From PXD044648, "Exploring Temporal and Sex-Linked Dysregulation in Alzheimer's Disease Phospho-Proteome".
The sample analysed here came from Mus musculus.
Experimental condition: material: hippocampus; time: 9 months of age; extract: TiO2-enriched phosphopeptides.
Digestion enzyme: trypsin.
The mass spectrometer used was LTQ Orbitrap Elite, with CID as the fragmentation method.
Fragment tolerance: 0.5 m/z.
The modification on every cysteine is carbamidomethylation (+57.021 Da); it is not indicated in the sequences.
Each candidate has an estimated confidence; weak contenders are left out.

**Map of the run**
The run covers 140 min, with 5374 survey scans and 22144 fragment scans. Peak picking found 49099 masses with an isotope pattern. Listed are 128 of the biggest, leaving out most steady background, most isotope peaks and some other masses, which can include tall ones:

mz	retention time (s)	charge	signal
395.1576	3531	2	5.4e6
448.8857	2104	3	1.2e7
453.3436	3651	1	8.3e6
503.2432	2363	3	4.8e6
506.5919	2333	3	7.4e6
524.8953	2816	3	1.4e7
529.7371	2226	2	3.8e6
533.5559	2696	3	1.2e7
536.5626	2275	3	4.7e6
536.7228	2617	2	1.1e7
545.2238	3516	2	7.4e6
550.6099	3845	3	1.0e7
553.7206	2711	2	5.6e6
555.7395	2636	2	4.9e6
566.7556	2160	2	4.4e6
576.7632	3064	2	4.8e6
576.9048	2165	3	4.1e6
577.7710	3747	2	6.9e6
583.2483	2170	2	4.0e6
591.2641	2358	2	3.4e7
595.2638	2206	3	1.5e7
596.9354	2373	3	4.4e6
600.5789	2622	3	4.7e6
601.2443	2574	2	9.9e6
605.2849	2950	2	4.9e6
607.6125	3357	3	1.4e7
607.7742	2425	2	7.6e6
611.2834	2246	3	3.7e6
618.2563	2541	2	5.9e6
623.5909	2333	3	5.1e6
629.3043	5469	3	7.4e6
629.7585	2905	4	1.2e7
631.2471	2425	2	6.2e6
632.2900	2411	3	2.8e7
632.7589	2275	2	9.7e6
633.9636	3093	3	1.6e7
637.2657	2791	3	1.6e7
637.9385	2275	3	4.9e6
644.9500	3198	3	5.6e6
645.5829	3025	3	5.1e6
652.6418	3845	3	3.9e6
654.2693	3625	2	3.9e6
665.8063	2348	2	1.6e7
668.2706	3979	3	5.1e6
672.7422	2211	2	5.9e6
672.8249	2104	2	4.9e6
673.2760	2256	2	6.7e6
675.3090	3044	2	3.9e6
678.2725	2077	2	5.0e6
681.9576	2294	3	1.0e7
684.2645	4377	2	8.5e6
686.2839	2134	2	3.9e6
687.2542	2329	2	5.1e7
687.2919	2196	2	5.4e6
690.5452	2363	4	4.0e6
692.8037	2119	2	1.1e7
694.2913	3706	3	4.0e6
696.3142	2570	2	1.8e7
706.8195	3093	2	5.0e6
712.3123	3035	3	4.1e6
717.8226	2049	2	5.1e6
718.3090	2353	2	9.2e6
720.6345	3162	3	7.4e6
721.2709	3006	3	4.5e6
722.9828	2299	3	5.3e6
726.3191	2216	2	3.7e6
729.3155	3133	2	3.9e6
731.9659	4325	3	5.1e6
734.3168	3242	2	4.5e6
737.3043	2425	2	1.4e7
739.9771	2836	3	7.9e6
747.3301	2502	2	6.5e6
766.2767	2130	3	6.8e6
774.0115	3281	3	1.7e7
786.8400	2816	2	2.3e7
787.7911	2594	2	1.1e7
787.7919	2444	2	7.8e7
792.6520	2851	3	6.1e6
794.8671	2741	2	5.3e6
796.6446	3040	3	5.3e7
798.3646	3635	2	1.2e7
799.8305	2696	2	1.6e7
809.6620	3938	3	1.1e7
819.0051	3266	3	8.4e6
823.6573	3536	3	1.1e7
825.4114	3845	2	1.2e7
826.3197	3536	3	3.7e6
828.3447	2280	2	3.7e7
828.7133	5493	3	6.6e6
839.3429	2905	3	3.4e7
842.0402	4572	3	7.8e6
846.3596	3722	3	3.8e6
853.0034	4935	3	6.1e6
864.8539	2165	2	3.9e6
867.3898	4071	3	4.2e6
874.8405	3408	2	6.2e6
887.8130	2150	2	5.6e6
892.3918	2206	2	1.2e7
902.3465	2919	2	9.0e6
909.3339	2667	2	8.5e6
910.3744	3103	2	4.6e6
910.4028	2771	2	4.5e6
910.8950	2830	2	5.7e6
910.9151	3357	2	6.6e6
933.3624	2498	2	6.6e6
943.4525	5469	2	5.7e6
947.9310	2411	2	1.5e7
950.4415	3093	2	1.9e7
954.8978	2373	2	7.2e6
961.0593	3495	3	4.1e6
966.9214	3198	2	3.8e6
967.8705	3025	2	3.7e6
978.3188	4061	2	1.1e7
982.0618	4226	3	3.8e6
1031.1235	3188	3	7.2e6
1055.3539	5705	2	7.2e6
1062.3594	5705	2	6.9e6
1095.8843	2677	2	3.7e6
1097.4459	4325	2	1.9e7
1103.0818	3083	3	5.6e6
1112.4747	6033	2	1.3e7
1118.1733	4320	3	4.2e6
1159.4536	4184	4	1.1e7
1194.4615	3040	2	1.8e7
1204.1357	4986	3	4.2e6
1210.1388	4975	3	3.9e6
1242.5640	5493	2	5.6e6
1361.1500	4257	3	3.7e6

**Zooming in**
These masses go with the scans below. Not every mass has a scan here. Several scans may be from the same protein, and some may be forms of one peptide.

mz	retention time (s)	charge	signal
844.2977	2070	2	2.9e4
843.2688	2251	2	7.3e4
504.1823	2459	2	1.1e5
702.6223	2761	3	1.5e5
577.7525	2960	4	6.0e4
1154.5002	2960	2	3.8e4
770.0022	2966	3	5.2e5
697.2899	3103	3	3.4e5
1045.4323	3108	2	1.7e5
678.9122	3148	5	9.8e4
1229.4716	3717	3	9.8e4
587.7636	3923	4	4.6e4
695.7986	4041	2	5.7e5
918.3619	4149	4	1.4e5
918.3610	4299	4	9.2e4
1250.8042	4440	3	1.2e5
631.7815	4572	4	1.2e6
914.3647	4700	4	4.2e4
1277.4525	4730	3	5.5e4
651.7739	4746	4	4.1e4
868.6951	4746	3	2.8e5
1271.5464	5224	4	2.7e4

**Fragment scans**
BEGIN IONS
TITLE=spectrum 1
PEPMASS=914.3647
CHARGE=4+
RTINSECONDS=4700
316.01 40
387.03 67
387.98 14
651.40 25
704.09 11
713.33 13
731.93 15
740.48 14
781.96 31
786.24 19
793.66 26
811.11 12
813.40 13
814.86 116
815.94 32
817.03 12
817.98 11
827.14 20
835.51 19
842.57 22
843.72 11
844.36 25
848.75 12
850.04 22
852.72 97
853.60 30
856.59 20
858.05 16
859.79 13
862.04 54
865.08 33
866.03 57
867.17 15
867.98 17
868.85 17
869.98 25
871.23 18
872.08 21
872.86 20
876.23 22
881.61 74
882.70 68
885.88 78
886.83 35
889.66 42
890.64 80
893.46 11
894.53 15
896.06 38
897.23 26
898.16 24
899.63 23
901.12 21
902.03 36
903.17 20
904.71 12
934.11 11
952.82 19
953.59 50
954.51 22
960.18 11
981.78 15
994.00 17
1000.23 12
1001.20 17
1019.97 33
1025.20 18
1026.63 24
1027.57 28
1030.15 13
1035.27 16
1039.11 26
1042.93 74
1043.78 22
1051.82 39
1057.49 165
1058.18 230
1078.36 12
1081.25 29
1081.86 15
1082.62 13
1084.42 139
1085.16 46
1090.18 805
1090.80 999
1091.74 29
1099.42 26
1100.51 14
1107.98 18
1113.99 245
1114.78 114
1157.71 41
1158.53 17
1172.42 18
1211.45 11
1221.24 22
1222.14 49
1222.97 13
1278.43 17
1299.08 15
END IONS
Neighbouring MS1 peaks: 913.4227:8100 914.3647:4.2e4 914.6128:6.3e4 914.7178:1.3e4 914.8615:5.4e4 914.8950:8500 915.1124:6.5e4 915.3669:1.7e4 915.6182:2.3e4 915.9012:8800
Call: (ac)-AAMAPGGGGSGSGVNPFLS(ph)DSDEDDDEVAAT(ph)EDRR
Match probability: 60%
Alternative assignments: (ac)-AAMAPGGGGSGSGVNPFLS(ph)DS(ph)DEDDDEVAATEDRR [30%]; (ac)-AAMAPGGGGSGSGVNPFLSDS(ph)DEDDDEVAAT(ph)EDRR [5%]
Protein: RAB11-binding protein RELCH (Relch, Q148V7)
Fragment assignments (top candidate): 316.01: b3 | 387.03: b4 | 387.98: b4 iso1 | 814.86: y20^3 | 852.72: y21^3 or y15-H3PO4^2 | 1042.93: y17^2 | 1057.49: y31-H3PO4^3 | 1058.18: y30^3 | 1090.18: y31^3 | 1113.99: y32^3

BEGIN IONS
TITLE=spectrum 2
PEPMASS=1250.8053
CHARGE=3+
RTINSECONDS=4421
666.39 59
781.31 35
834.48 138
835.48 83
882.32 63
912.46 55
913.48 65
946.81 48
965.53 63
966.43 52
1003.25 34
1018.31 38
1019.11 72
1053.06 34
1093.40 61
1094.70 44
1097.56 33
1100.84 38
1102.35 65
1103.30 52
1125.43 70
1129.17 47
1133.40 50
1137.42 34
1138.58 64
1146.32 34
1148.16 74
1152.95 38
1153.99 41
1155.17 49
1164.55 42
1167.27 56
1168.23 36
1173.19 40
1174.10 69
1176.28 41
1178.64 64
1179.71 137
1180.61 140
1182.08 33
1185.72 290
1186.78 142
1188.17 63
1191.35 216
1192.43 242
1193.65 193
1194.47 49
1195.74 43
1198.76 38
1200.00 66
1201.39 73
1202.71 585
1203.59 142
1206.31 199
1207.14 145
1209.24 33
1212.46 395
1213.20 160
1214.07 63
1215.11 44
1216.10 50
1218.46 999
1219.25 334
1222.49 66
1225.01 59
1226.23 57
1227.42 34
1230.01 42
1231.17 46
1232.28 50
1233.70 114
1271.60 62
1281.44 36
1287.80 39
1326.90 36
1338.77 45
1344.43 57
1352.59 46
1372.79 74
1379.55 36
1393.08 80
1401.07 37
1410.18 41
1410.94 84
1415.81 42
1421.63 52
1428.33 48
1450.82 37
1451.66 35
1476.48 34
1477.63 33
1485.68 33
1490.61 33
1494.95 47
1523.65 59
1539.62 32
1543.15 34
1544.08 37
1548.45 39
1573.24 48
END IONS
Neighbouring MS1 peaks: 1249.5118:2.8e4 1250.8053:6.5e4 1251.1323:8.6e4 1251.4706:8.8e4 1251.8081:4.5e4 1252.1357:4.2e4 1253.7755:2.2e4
Call: GPSS(ph)QEDES(ph)GGLEDS(ph)PDRGACSTPEMPQFESVK
Match probability: 40%
Alternative assignments: GPS(ph)SQEDES(ph)GGLEDS(ph)PDRGACSTPEMPQFESVK [35%]
Protein: Band 4.1-like protein 1 (Epb41l1, Q9Z2H5), if the peptide is right
Fragment assignments (top candidate): 781.31: b7 | 834.48: y7 | 835.48: y7 iso1 | 965.53: y8 | 1137.42: b21-H3PO4^2 | 1191.35: b11 | 1206.31: b12-H3PO4 | 1207.14: b12-H3PO4 iso1 | 1218.46: p-H3PO4^3 | 1410.18: b26-H3PO4^2 | 1539.62: y13 | 1548.45: b14

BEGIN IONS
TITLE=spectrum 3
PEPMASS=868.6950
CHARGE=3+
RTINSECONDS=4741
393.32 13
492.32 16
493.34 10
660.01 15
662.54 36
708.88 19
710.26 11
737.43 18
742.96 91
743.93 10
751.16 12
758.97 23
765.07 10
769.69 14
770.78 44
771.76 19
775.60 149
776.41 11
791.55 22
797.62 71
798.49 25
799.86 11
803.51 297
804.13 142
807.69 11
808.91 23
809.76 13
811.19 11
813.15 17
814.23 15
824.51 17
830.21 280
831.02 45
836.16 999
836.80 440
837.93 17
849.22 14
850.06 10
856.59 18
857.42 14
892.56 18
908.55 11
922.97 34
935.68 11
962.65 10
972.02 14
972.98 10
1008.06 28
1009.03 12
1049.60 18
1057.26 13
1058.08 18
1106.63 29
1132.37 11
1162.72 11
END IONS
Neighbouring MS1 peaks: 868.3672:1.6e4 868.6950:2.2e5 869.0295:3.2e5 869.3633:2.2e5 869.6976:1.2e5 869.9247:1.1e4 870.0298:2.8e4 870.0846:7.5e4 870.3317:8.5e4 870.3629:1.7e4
Call: S(ph)LPELDRDKS(ph)DS(ph)ETEGLVFAR
Match probability: 95%
Protein: a variant or close relative of Band 4.1-like protein 1 (Epb41l1, Q9Z2H5)
Fragment assignments: 662.54: y6 | 775.60: y19^3 | 791.55: y7 | 836.16: p-H3PO4^3 | 922.97: b15-H3PO4^2 | 1008.06: b17-H3PO4^2

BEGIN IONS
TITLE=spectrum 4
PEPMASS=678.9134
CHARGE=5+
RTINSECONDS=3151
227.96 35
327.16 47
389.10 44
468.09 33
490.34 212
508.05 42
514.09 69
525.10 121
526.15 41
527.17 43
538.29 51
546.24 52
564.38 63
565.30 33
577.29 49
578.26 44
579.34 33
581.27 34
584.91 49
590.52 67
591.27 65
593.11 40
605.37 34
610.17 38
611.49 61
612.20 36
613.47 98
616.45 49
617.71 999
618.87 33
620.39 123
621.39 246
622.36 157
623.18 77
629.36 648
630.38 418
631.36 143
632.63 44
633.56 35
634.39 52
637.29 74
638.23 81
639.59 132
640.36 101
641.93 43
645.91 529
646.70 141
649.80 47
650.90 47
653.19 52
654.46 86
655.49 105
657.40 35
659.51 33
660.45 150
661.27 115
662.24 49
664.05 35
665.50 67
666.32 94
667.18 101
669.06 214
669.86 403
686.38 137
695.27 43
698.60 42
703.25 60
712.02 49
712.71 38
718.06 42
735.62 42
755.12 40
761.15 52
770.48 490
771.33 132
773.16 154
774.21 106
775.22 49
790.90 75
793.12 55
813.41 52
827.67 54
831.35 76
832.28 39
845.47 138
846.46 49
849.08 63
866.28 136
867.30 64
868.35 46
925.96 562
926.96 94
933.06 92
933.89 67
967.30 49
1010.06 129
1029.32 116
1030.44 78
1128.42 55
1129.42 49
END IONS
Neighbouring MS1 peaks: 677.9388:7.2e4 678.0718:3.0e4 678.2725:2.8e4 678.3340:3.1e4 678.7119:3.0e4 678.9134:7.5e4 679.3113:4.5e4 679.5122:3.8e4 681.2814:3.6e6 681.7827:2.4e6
Call: ASAPRPPPAPADGADPAPVEESEARPDGEGS(ph)PSK with an M+1 precursor
Match probability: 70%
Alternative assignments: ASAPRPPPAPADGADPAPVEESEARPDGEGSPS(ph)K with an M+1 precursor [10%]; ASAPRPPPAPADGADPAPVEES(ph)EARPDGEGSPSK with an M+1 precursor [5%]
Protein: Breakpoint cluster region protein (Bcr, Q6PAJ1)
Fragment assignments (top candidate): 327.16: b4 | 617.71: y17^3 | 655.49: y12^2 | 660.45: b7-NH3 | 666.32: y6-H2O | 667.18: y6-NH3 | 686.38: b15^2 | 770.48: b17^2 | 845.47: b9 | 846.46: b9 iso1 | 925.96: y17^2 | 933.06: b20^2 | 1010.06: y19^2

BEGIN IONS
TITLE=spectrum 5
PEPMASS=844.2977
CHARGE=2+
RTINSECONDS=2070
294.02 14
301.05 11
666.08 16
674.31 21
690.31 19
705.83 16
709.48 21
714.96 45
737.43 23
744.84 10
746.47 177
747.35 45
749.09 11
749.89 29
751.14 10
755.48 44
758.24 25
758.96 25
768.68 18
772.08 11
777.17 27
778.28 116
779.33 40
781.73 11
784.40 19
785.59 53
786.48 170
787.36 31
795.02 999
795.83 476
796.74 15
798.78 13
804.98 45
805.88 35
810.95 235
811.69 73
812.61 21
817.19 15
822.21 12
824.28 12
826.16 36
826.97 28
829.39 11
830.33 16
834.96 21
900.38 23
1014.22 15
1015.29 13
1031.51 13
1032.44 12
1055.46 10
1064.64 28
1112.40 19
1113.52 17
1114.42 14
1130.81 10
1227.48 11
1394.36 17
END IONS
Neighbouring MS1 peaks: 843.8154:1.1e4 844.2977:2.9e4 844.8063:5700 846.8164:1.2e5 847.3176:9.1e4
Call: RHS(ph)CS(ph)PEPEEGSR
Match probability: 90%
Protein: Cullin-9 (Cul9, Q80TT8)
Fragment assignments: 674.31: y6 | 690.31: b5-H3PO4 | 786.48: y7-NH3 | 795.02: p-H3PO4^2 | 900.38: y8

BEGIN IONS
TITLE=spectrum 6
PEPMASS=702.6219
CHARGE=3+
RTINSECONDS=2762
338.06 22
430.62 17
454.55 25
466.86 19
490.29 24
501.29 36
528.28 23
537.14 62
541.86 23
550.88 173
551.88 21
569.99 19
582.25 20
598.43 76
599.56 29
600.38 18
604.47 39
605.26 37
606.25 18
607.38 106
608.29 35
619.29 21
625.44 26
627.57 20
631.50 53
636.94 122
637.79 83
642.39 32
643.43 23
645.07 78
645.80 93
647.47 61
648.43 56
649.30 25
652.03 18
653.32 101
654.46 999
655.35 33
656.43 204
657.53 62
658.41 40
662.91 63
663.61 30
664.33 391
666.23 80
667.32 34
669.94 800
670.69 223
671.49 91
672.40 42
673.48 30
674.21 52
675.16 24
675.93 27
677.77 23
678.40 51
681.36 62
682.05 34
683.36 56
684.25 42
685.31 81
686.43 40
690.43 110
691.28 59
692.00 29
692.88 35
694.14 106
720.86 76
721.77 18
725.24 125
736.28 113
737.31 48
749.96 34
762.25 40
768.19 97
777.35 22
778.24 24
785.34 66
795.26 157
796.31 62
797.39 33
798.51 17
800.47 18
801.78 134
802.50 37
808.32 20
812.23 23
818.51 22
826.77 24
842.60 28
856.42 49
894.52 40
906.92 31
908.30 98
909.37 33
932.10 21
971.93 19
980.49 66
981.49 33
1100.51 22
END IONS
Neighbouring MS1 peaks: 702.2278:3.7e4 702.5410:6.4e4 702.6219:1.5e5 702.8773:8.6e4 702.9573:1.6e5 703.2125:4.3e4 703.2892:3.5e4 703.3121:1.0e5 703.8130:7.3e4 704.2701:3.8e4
Call: NRDVEM(ox)GNS(ph)VIEENEM(ox)K
Match probability: 99%
Protein: Excitatory amino acid transporter 1 (Slc1a3, P56564)
Fragment assignments: 501.29: b9-H3PO4^2 | 537.14: y4 | 550.88: b10-H3PO4^2 | 607.38: b11-H3PO4^2 | 656.43: b11^2 | 664.33: y11-H2O^2 | 666.23: y5 | 667.32: y5 iso1 | 669.94: p-H3PO4^3 | 736.28: b13-H3PO4^2 | 795.26: y6 | 796.31: y6 iso1 | 908.30: y7 | 909.37: y7 iso1 | 1100.51: b10-H3PO4

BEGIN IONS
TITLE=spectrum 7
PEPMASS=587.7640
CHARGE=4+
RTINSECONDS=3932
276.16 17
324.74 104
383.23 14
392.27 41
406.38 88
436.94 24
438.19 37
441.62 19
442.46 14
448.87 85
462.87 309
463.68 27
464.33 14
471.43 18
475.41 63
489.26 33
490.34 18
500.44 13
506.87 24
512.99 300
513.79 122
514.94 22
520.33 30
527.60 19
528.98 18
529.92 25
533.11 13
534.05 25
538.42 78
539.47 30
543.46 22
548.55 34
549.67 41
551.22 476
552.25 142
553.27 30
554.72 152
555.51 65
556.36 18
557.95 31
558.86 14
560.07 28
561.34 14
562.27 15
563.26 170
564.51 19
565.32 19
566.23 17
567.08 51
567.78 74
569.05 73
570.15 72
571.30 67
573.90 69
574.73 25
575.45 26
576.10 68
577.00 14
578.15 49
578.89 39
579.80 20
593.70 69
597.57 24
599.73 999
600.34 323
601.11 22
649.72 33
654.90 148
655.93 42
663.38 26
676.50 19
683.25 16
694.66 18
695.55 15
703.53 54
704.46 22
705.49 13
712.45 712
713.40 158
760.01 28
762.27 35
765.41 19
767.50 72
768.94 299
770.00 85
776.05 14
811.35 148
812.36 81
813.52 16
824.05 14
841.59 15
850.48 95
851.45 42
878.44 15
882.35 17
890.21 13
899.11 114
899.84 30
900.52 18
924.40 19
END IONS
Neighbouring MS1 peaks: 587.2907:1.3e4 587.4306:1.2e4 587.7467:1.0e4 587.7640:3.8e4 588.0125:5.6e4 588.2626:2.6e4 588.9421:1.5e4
Call: HQDGLPYIDDS(ph)PSSSPHLSSK with an M+1 precursor
Match probability: 80%
Alternative assignments: HQDGLPYIDDSPSSS(ph)PHLSSK with an M+1 precursor [10%]
Protein: Breakpoint cluster region protein (Bcr, Q6PAJ1)
Fragment assignments (top candidate): 324.74: b6^2 | 406.38: b7^2 | 438.19: b4 | 462.87: b8^2 | 512.99: y14^3 | 551.22: b5 | 552.25: b5 iso1 | 563.26: p-H3PO4^4 | 599.73: y16^3 | 654.90: y12^2 | 712.45: y13^2 | 768.94: y14^2 | 811.35: b7 | 812.36: b7 iso1 | 850.48: y15^2 | 899.11: y16^2

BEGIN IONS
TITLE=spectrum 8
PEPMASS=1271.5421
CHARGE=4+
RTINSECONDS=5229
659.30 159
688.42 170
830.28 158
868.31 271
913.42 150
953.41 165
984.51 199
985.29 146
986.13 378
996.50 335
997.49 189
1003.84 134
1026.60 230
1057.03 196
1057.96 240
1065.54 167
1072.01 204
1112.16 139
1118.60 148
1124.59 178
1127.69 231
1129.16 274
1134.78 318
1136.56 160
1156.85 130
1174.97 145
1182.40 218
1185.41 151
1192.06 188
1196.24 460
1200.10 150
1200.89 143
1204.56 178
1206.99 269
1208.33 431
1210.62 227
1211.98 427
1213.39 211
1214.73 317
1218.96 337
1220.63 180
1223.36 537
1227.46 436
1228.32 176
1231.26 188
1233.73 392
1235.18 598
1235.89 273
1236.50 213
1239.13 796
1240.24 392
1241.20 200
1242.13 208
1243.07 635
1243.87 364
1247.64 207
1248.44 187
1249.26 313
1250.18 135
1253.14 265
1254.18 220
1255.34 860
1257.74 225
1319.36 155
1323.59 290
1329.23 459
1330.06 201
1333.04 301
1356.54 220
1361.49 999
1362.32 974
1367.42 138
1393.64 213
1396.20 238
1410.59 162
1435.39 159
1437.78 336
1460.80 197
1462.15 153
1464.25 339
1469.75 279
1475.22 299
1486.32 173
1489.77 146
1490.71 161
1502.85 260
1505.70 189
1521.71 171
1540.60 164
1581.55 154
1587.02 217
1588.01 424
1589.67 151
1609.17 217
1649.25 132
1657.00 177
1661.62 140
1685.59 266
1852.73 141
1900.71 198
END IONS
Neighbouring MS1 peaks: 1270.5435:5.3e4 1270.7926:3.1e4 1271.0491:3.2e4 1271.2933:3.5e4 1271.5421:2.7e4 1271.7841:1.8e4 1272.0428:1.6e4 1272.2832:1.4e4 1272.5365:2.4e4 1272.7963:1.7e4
Call: unidentified

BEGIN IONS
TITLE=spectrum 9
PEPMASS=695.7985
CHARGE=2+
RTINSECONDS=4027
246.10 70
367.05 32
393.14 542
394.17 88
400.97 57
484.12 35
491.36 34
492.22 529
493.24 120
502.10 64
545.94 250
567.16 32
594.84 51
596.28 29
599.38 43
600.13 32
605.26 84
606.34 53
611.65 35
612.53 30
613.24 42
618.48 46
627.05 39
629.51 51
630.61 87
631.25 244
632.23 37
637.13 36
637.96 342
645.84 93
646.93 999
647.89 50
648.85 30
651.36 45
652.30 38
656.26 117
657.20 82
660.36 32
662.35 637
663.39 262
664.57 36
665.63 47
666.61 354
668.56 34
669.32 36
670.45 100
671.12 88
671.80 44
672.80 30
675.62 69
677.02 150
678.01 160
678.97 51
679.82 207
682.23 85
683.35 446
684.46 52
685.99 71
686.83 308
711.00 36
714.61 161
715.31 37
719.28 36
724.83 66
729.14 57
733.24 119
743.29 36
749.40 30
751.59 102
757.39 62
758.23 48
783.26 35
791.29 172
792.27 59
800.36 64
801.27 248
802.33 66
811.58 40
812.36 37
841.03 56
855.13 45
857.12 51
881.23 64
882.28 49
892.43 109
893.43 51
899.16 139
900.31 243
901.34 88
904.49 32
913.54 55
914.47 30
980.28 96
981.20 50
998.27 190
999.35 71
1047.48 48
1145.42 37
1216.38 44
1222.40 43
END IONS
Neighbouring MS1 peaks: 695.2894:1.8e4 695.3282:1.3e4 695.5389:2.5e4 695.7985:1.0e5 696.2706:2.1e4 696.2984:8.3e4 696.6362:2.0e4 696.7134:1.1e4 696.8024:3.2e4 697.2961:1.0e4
Call: SDS(ph)ETEGLVFAR
Match probability: 95%
Protein: a variant or close relative of Band 4.1-like protein 1 (Epb41l1, Q9Z2H5)
Fragment assignments: 246.10: y2 | 393.14: y3 | 394.17: y3 iso1 | 400.97: b4-H3PO4 | 492.22: y4 | 493.24: y4 iso1 | 502.10: b5-H3PO4 | 545.94: y10-H3PO4^2 | 600.13: b5 | 605.26: y5 | 631.25: b6-H3PO4 | 632.23: b6-H3PO4 iso1 | 646.93: p-H3PO4^2 | 662.35: y6 | 663.39: y6 iso1 | 686.83: p-H2O^2 | 729.14: b6 | 791.29: y7 | 792.27: y7 iso1 | 801.27: b8-H3PO4 | 802.33: b8-H3PO4 iso1 | 881.23: b8-H2O | 892.43: y8 | 893.43: y8 iso1 | 899.16: b8 | 900.31: b9-H3PO4 | 901.34: b9-H3PO4 iso1 | 980.28: b9-H2O | 981.20: b9-H2O iso1 | 998.27: b9 | 999.35: b9 iso1 | 1047.48: b10-H3PO4 | 1145.42: b10 | 1216.38: b11

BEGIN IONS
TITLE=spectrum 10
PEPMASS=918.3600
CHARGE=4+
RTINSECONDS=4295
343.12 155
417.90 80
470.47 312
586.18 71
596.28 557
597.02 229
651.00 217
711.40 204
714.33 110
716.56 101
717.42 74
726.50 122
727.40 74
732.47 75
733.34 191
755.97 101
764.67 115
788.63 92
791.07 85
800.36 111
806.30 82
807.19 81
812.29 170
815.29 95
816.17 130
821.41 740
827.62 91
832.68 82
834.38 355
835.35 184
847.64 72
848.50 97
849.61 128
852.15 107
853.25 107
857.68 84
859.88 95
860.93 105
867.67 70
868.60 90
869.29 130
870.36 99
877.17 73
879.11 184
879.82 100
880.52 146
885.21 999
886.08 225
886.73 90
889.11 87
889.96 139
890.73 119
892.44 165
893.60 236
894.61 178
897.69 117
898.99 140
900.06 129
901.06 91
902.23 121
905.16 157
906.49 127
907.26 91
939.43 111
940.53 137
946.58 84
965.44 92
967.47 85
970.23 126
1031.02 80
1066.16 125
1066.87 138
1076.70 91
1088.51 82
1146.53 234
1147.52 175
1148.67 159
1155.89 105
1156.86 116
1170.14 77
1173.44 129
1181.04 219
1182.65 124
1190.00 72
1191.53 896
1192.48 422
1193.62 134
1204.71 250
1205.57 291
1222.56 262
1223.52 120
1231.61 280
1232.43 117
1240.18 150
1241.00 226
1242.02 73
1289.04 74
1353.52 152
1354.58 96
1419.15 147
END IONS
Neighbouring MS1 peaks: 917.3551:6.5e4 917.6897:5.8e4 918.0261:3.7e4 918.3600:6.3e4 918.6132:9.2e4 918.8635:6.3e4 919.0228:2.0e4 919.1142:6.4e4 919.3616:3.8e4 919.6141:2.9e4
Call: GPSSQEDES(ph)GGLEDS(ph)PDRGACSTPEMPQFESVK
Match probability: 35%
Alternative assignments: GPSS(ph)QEDESGGLEDS(ph)PDRGACSTPEMPQFESVK [25%]; GPS(ph)SQEDESGGLEDS(ph)PDRGACSTPEMPQFESVK [20%]
Protein: Band 4.1-like protein 1 (Epb41l1, Q9Z2H5), if the peptide is right
Fragment assignments (top candidate): 417.90: y7^2 | 586.18: b6 | 596.28: y10^2 | 812.29: b8-H2O | 821.41: y22-H3PO4^3 | 834.38: y7 | 835.35: y7 iso1 | 965.44: y8 | 970.23: y17^2 | 1031.02: b19^2 | 1146.53: b21^2 | 1190.00: b22^2 | 1191.53: y10 | 1192.48: y10 iso1 | 1231.61: b23-H2O^2 or y22-H3PO4^2 | 1353.52: b13 or b25^2 | 1419.15: b26^2

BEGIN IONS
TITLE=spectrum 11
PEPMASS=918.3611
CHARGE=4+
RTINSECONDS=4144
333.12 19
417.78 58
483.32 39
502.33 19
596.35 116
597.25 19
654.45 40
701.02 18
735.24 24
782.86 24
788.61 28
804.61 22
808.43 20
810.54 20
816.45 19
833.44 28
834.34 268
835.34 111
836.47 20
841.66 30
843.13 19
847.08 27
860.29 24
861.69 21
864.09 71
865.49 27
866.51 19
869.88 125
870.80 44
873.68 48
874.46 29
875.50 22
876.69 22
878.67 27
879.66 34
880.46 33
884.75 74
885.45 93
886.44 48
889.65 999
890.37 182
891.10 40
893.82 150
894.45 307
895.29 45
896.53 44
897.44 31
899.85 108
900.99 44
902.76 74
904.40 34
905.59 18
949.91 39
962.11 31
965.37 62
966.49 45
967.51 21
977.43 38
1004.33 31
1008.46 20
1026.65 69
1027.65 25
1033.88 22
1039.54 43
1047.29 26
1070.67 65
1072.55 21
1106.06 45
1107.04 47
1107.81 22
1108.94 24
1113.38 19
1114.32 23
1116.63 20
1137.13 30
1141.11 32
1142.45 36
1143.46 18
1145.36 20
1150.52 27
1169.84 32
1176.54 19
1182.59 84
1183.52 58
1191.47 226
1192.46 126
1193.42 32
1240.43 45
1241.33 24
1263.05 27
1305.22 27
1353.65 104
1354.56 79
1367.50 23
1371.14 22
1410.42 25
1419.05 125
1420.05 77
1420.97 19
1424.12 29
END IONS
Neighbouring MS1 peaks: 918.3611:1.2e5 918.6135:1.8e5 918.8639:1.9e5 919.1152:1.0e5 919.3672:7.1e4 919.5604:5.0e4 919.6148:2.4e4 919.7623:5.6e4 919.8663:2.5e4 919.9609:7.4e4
Call: GPSSQEDESGGLEDS(ph)PDRGACST(ph)PEMPQFESVK
Match probability: 40%
Alternative assignments: GPSSQEDESGGLEDS(ph)PDRGACS(ph)TPEMPQFESVK [25%]; GPSSQEDES(ph)GGLEDSPDRGACST(ph)PEMPQFESVK [5%]
Protein: Band 4.1-like protein 1 (Epb41l1, Q9Z2H5), if the peptide is right
Fragment assignments (top candidate): 596.35: y10^2 | 834.34: y7 | 899.85: y23^3 | 965.37: y8 | 966.49: y8 iso1 | 977.43: b20-H3PO4^2 | 1191.47: y10 | 1192.46: y10 iso1 | 1353.65: b25^2 | 1419.05: b26^2

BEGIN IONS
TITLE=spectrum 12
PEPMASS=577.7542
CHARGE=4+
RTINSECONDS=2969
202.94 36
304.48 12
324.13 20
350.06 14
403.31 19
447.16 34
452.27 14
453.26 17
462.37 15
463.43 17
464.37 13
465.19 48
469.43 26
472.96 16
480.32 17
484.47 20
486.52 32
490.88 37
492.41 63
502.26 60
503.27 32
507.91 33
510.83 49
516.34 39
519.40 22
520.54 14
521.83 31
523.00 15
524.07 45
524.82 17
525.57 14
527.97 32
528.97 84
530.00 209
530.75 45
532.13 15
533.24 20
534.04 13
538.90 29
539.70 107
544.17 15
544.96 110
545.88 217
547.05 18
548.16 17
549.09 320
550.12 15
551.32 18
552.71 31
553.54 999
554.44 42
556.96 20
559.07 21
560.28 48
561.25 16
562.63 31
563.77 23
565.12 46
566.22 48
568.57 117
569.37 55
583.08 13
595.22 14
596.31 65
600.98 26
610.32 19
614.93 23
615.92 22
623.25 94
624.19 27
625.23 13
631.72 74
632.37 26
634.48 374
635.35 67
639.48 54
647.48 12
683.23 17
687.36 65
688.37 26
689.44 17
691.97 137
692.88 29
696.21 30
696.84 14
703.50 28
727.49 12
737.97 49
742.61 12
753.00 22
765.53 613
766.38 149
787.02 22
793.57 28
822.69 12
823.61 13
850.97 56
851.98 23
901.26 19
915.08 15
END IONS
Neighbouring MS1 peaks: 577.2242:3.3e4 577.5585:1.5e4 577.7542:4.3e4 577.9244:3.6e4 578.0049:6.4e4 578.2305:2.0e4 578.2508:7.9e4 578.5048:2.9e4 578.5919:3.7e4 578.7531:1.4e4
Call: HLTQQDTRPAEQS(ph)LDMDDK
Match probability: 95%
Protein: Band 4.1-like protein 1 (Epb41l1, Q9Z2H5)
Fragment assignments: 539.70: b9^2 | 553.54: p-H3PO4^4 | 568.57: b15-H3PO4^3 | 623.25: y5 | 624.19: y5 iso1 | 691.97: y18-H3PO4^3 | 737.97: b13-H3PO4^2 | 850.97: y14^2

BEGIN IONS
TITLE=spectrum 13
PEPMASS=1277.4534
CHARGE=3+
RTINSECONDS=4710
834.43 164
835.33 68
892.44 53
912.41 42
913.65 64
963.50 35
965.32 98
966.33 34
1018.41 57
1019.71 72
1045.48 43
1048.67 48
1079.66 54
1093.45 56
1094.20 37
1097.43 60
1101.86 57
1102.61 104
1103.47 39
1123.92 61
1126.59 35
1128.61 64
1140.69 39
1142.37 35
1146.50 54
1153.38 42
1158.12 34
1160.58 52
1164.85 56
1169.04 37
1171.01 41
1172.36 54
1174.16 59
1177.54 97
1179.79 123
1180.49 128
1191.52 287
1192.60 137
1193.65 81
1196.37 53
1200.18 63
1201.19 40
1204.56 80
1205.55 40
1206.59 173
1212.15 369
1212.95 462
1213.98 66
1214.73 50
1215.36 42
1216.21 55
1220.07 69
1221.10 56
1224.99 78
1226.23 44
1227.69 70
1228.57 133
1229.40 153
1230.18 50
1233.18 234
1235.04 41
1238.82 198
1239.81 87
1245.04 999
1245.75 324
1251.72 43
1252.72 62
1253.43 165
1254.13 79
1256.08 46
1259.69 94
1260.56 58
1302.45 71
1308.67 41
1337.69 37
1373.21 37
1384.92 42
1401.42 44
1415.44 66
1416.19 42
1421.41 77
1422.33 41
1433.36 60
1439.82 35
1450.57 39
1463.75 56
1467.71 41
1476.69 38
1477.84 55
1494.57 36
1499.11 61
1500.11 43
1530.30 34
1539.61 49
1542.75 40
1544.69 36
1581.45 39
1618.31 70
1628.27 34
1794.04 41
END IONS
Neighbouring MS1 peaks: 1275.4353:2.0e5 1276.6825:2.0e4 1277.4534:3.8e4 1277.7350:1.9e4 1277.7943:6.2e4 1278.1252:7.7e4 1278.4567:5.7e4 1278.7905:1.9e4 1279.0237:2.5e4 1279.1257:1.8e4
Call: GPS(ph)S(ph)QEDES(ph)GGLEDS(ph)PDRGACSTPEMPQFESVK
Match probability: 80%
Protein: Band 4.1-like protein 1 (Epb41l1, Q9Z2H5), if the peptide is right
Fragment assignments: 834.43: y7 | 835.33: y7 iso1 | 965.32: y8 | 966.33: y8 iso1 | 1097.43: b20-H3PO4^2 | 1177.54: b21-H3PO4^2 | 1191.52: y10 | 1192.60: y10 iso1 | 1245.04: p-H3PO4^3 | 1415.44: b13-H3PO4 | 1539.61: y13

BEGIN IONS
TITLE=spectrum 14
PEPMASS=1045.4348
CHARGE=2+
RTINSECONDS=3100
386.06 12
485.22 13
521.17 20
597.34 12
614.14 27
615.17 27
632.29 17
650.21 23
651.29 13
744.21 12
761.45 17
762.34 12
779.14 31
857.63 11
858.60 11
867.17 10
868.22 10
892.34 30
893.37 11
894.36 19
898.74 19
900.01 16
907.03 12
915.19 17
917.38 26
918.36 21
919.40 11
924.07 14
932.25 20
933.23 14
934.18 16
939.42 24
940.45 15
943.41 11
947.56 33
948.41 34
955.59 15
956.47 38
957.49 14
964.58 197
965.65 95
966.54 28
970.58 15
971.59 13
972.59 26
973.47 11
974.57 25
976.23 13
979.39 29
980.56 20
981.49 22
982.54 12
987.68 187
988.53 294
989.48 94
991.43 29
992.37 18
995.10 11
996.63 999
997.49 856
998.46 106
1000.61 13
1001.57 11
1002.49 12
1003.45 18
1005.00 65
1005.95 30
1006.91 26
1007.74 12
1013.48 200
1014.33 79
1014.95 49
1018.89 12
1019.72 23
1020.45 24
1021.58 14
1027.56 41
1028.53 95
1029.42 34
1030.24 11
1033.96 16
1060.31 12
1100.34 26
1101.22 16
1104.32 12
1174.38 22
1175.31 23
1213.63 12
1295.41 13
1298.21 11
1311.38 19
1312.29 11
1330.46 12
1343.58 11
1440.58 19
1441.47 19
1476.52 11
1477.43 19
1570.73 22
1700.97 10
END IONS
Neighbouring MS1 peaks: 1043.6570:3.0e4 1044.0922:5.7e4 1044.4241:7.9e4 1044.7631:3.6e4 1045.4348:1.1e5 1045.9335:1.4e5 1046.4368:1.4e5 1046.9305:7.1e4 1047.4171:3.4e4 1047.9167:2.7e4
Against scan 6, this peptide measures about 15.99 Da lighter. Shifted by that mass: scan 6's y4 to 521.17, y5 to 650.21, y6 to 779.14, y7 to 892.34.
Call: NRDVEM(ox)GNS(ph)VIEENEMK
Match probability: 99%
Protein: Excitatory amino acid transporter 1 (Slc1a3, P56564)
Fragment assignments: 521.17: y4 | 614.14: b5 | 650.21: y5 | 651.29: y5 iso1 | 779.14: y6 | 892.34: y7 | 893.37: y7 iso1 | 932.25: b8 | 933.23: b8 iso1 | 939.42: y16-H3PO4^2 | 979.39: y16-H2O^2 | 988.53: y16^2 | 991.43: y8 | 992.37: y8 iso1 | 996.63: p-H3PO4^2 | 1100.34: b10-H3PO4 | 1101.22: b10-H3PO4 iso1 | 1174.38: y10-H3PO4

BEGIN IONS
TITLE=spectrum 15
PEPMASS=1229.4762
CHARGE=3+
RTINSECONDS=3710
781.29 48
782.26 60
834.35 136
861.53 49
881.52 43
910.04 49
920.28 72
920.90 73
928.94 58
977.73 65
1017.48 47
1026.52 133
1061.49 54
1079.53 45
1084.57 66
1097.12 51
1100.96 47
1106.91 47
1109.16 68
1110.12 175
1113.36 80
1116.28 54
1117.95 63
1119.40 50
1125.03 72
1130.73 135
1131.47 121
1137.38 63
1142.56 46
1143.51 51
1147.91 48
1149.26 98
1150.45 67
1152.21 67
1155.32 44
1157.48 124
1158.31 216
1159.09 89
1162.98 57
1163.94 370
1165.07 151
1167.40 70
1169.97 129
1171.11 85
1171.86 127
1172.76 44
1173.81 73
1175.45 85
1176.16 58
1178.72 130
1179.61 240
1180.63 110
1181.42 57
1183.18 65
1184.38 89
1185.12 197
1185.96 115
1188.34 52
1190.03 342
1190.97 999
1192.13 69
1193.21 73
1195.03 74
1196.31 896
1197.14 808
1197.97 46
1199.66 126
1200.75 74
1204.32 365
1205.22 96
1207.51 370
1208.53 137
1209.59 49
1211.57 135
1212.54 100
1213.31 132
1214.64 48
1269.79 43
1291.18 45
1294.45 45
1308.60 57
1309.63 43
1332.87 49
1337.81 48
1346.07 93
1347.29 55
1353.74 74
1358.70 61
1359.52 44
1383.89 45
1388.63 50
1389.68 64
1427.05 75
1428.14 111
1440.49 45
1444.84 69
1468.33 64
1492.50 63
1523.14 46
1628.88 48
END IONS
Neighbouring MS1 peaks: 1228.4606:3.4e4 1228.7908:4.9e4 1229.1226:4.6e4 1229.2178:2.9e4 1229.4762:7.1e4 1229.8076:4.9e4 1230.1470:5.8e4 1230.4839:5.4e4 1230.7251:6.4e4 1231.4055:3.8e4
Call: GPSS(ph)QEDESGGLEDS(ph)PDRGACSTPEM(ox)PQFESVK
Match probability: 40%
Alternative assignments: GPS(ph)SQEDESGGLEDS(ph)PDRGACSTPEM(ox)PQFESVK [30%]; GPSSQEDES(ph)GGLEDS(ph)PDRGACSTPEM(ox)PQFESVK [10%]; GPSS(ph)QEDES(ph)GGLEDSPDRGACSTPEM(ox)PQFESVK [5%]
Protein: Band 4.1-like protein 1 (Epb41l1, Q9Z2H5)
Fragment assignments (top candidate): 781.29: b7 | 834.35: y7 | 1026.52: y18^2 | 1110.12: y19^2 | 1149.26: y30^3 | 1190.03: b22^2 | 1207.51: y10 | 1208.53: y10 iso1 | 1308.60: y11 | 1309.63: y11 iso1 | 1468.33: b14

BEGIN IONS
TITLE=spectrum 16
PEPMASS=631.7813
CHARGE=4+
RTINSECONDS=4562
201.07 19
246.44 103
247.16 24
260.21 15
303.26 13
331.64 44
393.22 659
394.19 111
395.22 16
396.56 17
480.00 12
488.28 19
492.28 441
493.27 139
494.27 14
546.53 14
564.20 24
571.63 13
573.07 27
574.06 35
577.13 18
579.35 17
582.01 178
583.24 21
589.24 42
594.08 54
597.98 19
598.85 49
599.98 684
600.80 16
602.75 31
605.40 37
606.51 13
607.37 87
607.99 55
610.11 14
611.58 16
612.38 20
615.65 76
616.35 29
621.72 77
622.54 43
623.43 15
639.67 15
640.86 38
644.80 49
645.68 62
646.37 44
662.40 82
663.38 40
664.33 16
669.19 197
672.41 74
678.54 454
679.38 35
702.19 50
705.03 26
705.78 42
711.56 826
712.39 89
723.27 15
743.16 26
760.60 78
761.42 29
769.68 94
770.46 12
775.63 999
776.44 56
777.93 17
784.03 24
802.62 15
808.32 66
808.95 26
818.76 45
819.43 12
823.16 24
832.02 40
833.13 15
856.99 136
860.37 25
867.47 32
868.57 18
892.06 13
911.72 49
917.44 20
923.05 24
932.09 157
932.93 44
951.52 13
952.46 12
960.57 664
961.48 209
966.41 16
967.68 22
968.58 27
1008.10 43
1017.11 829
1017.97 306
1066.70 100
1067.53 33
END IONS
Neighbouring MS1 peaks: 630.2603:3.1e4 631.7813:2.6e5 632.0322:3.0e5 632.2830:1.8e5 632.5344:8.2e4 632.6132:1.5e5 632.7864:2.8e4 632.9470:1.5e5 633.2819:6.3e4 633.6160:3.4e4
Call: S(ph)LPELDRDKSDSET(ph)EGLVFAR
Match probability: 40%
Alternative assignments: S(ph)LPELDRDKSDS(ph)ETEGLVFAR [20%]; SLPELDRDKS(ph)DSET(ph)EGLVFAR [15%]; S(ph)LPELDRDKS(ph)DSETEGLVFAR [10%]
Protein: a variant or close relative of Band 4.1-like protein 1 (Epb41l1, Q9Z2H5)
Fragment assignments (top candidate): 246.44: y2 or y4^2 | 393.22: y3 | 394.19: y3 iso1 | 492.28: y4 | 493.27: y4 iso1 | 605.40: y5 | 606.51: y5 iso1 | 607.37: p-H3PO4^4 | 662.40: y6 | 669.19: b11^2 | 678.54: b17^3 | 711.56: b18^3 | 867.47: b14^2 | 911.72: b16-H3PO4^2 | 932.09: b15^2 | 960.57: b16^2 | 1017.11: b17^2 | 1066.70: b18^2

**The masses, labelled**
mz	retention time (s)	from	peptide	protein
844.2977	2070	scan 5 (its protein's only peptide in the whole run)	RHS(ph)CS(ph)PEPEEGSR	Cul9 (rests on one peptide)
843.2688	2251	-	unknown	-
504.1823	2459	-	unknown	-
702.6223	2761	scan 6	NRDVEM(ox)GNS(ph)VIEENEM(ox)K	Slc1a3
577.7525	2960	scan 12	HLTQQDTRPAEQS(ph)LDMDDK	Epb41l1
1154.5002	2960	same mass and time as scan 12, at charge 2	HLTQQDTRPAEQS(ph)LDMDDK	Epb41l1
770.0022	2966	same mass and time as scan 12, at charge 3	HLTQQDTRPAEQS(ph)LDMDDK	Epb41l1
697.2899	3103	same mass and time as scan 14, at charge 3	NRDVEM(ox)GNS(ph)VIEENEMK	Slc1a3
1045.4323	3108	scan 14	NRDVEM(ox)GNS(ph)VIEENEMK	Slc1a3
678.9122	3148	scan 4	ASAPRPPPAPADGADPAPVEESEARPDGEGS(ph)PSK with an M+1 precursor (site uncertain)	Bcr
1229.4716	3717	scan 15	GPSS(ph)QEDESGGLEDS(ph)PDRGACSTPEM(ox)PQFESVK (site uncertain)	Epb41l1
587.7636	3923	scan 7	HQDGLPYIDDS(ph)PSSSPHLSSK with an M+1 precursor (site uncertain)	Bcr
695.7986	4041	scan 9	SDS(ph)ETEGLVFAR	a variant or close relative of Epb41l1
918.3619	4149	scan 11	GPSSQEDESGGLEDS(ph)PDRGACST(ph)PEMPQFESVK (only a guess)	Epb41l1, if the peptide is right
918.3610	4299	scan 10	GPSSQEDES(ph)GGLEDS(ph)PDRGACSTPEMPQFESVK (only a guess)	Epb41l1, if the peptide is right
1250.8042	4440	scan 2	GPSS(ph)QEDES(ph)GGLEDS(ph)PDRGACSTPEMPQFESVK (only a guess)	Epb41l1, if the peptide is right
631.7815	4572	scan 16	S(ph)LPELDRDKSDSET(ph)EGLVFAR (site uncertain)	a variant or close relative of Epb41l1
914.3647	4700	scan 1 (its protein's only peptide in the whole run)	(ac)-AAMAPGGGGSGSGVNPFLS(ph)DSDEDDDEVAAT(ph)EDRR (site uncertain)	Relch (rests on one peptide)
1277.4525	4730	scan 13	GPS(ph)S(ph)QEDES(ph)GGLEDS(ph)PDRGACSTPEMPQFESVK (uncertain)	Epb41l1, if the peptide is right
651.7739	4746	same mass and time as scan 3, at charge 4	S(ph)LPELDRDKS(ph)DS(ph)ETEGLVFAR	a variant or close relative of Epb41l1
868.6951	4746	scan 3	S(ph)LPELDRDKS(ph)DS(ph)ETEGLVFAR	a variant or close relative of Epb41l1
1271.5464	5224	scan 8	unknown	-

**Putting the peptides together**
- Scans 3, 9, 12, 15 and 16: 4 peptides of Band 4.1-like protein 1 (Epb41l1, Q9Z2H5) or of its close relatives. Scans 2, 10, 11 and 13 may belong here too.
- Scans 4 and 7: 2 peptides of Breakpoint cluster region protein (Bcr, Q6PAJ1). These scans cover residues 92-125 and 451-471 of its 1270 residues.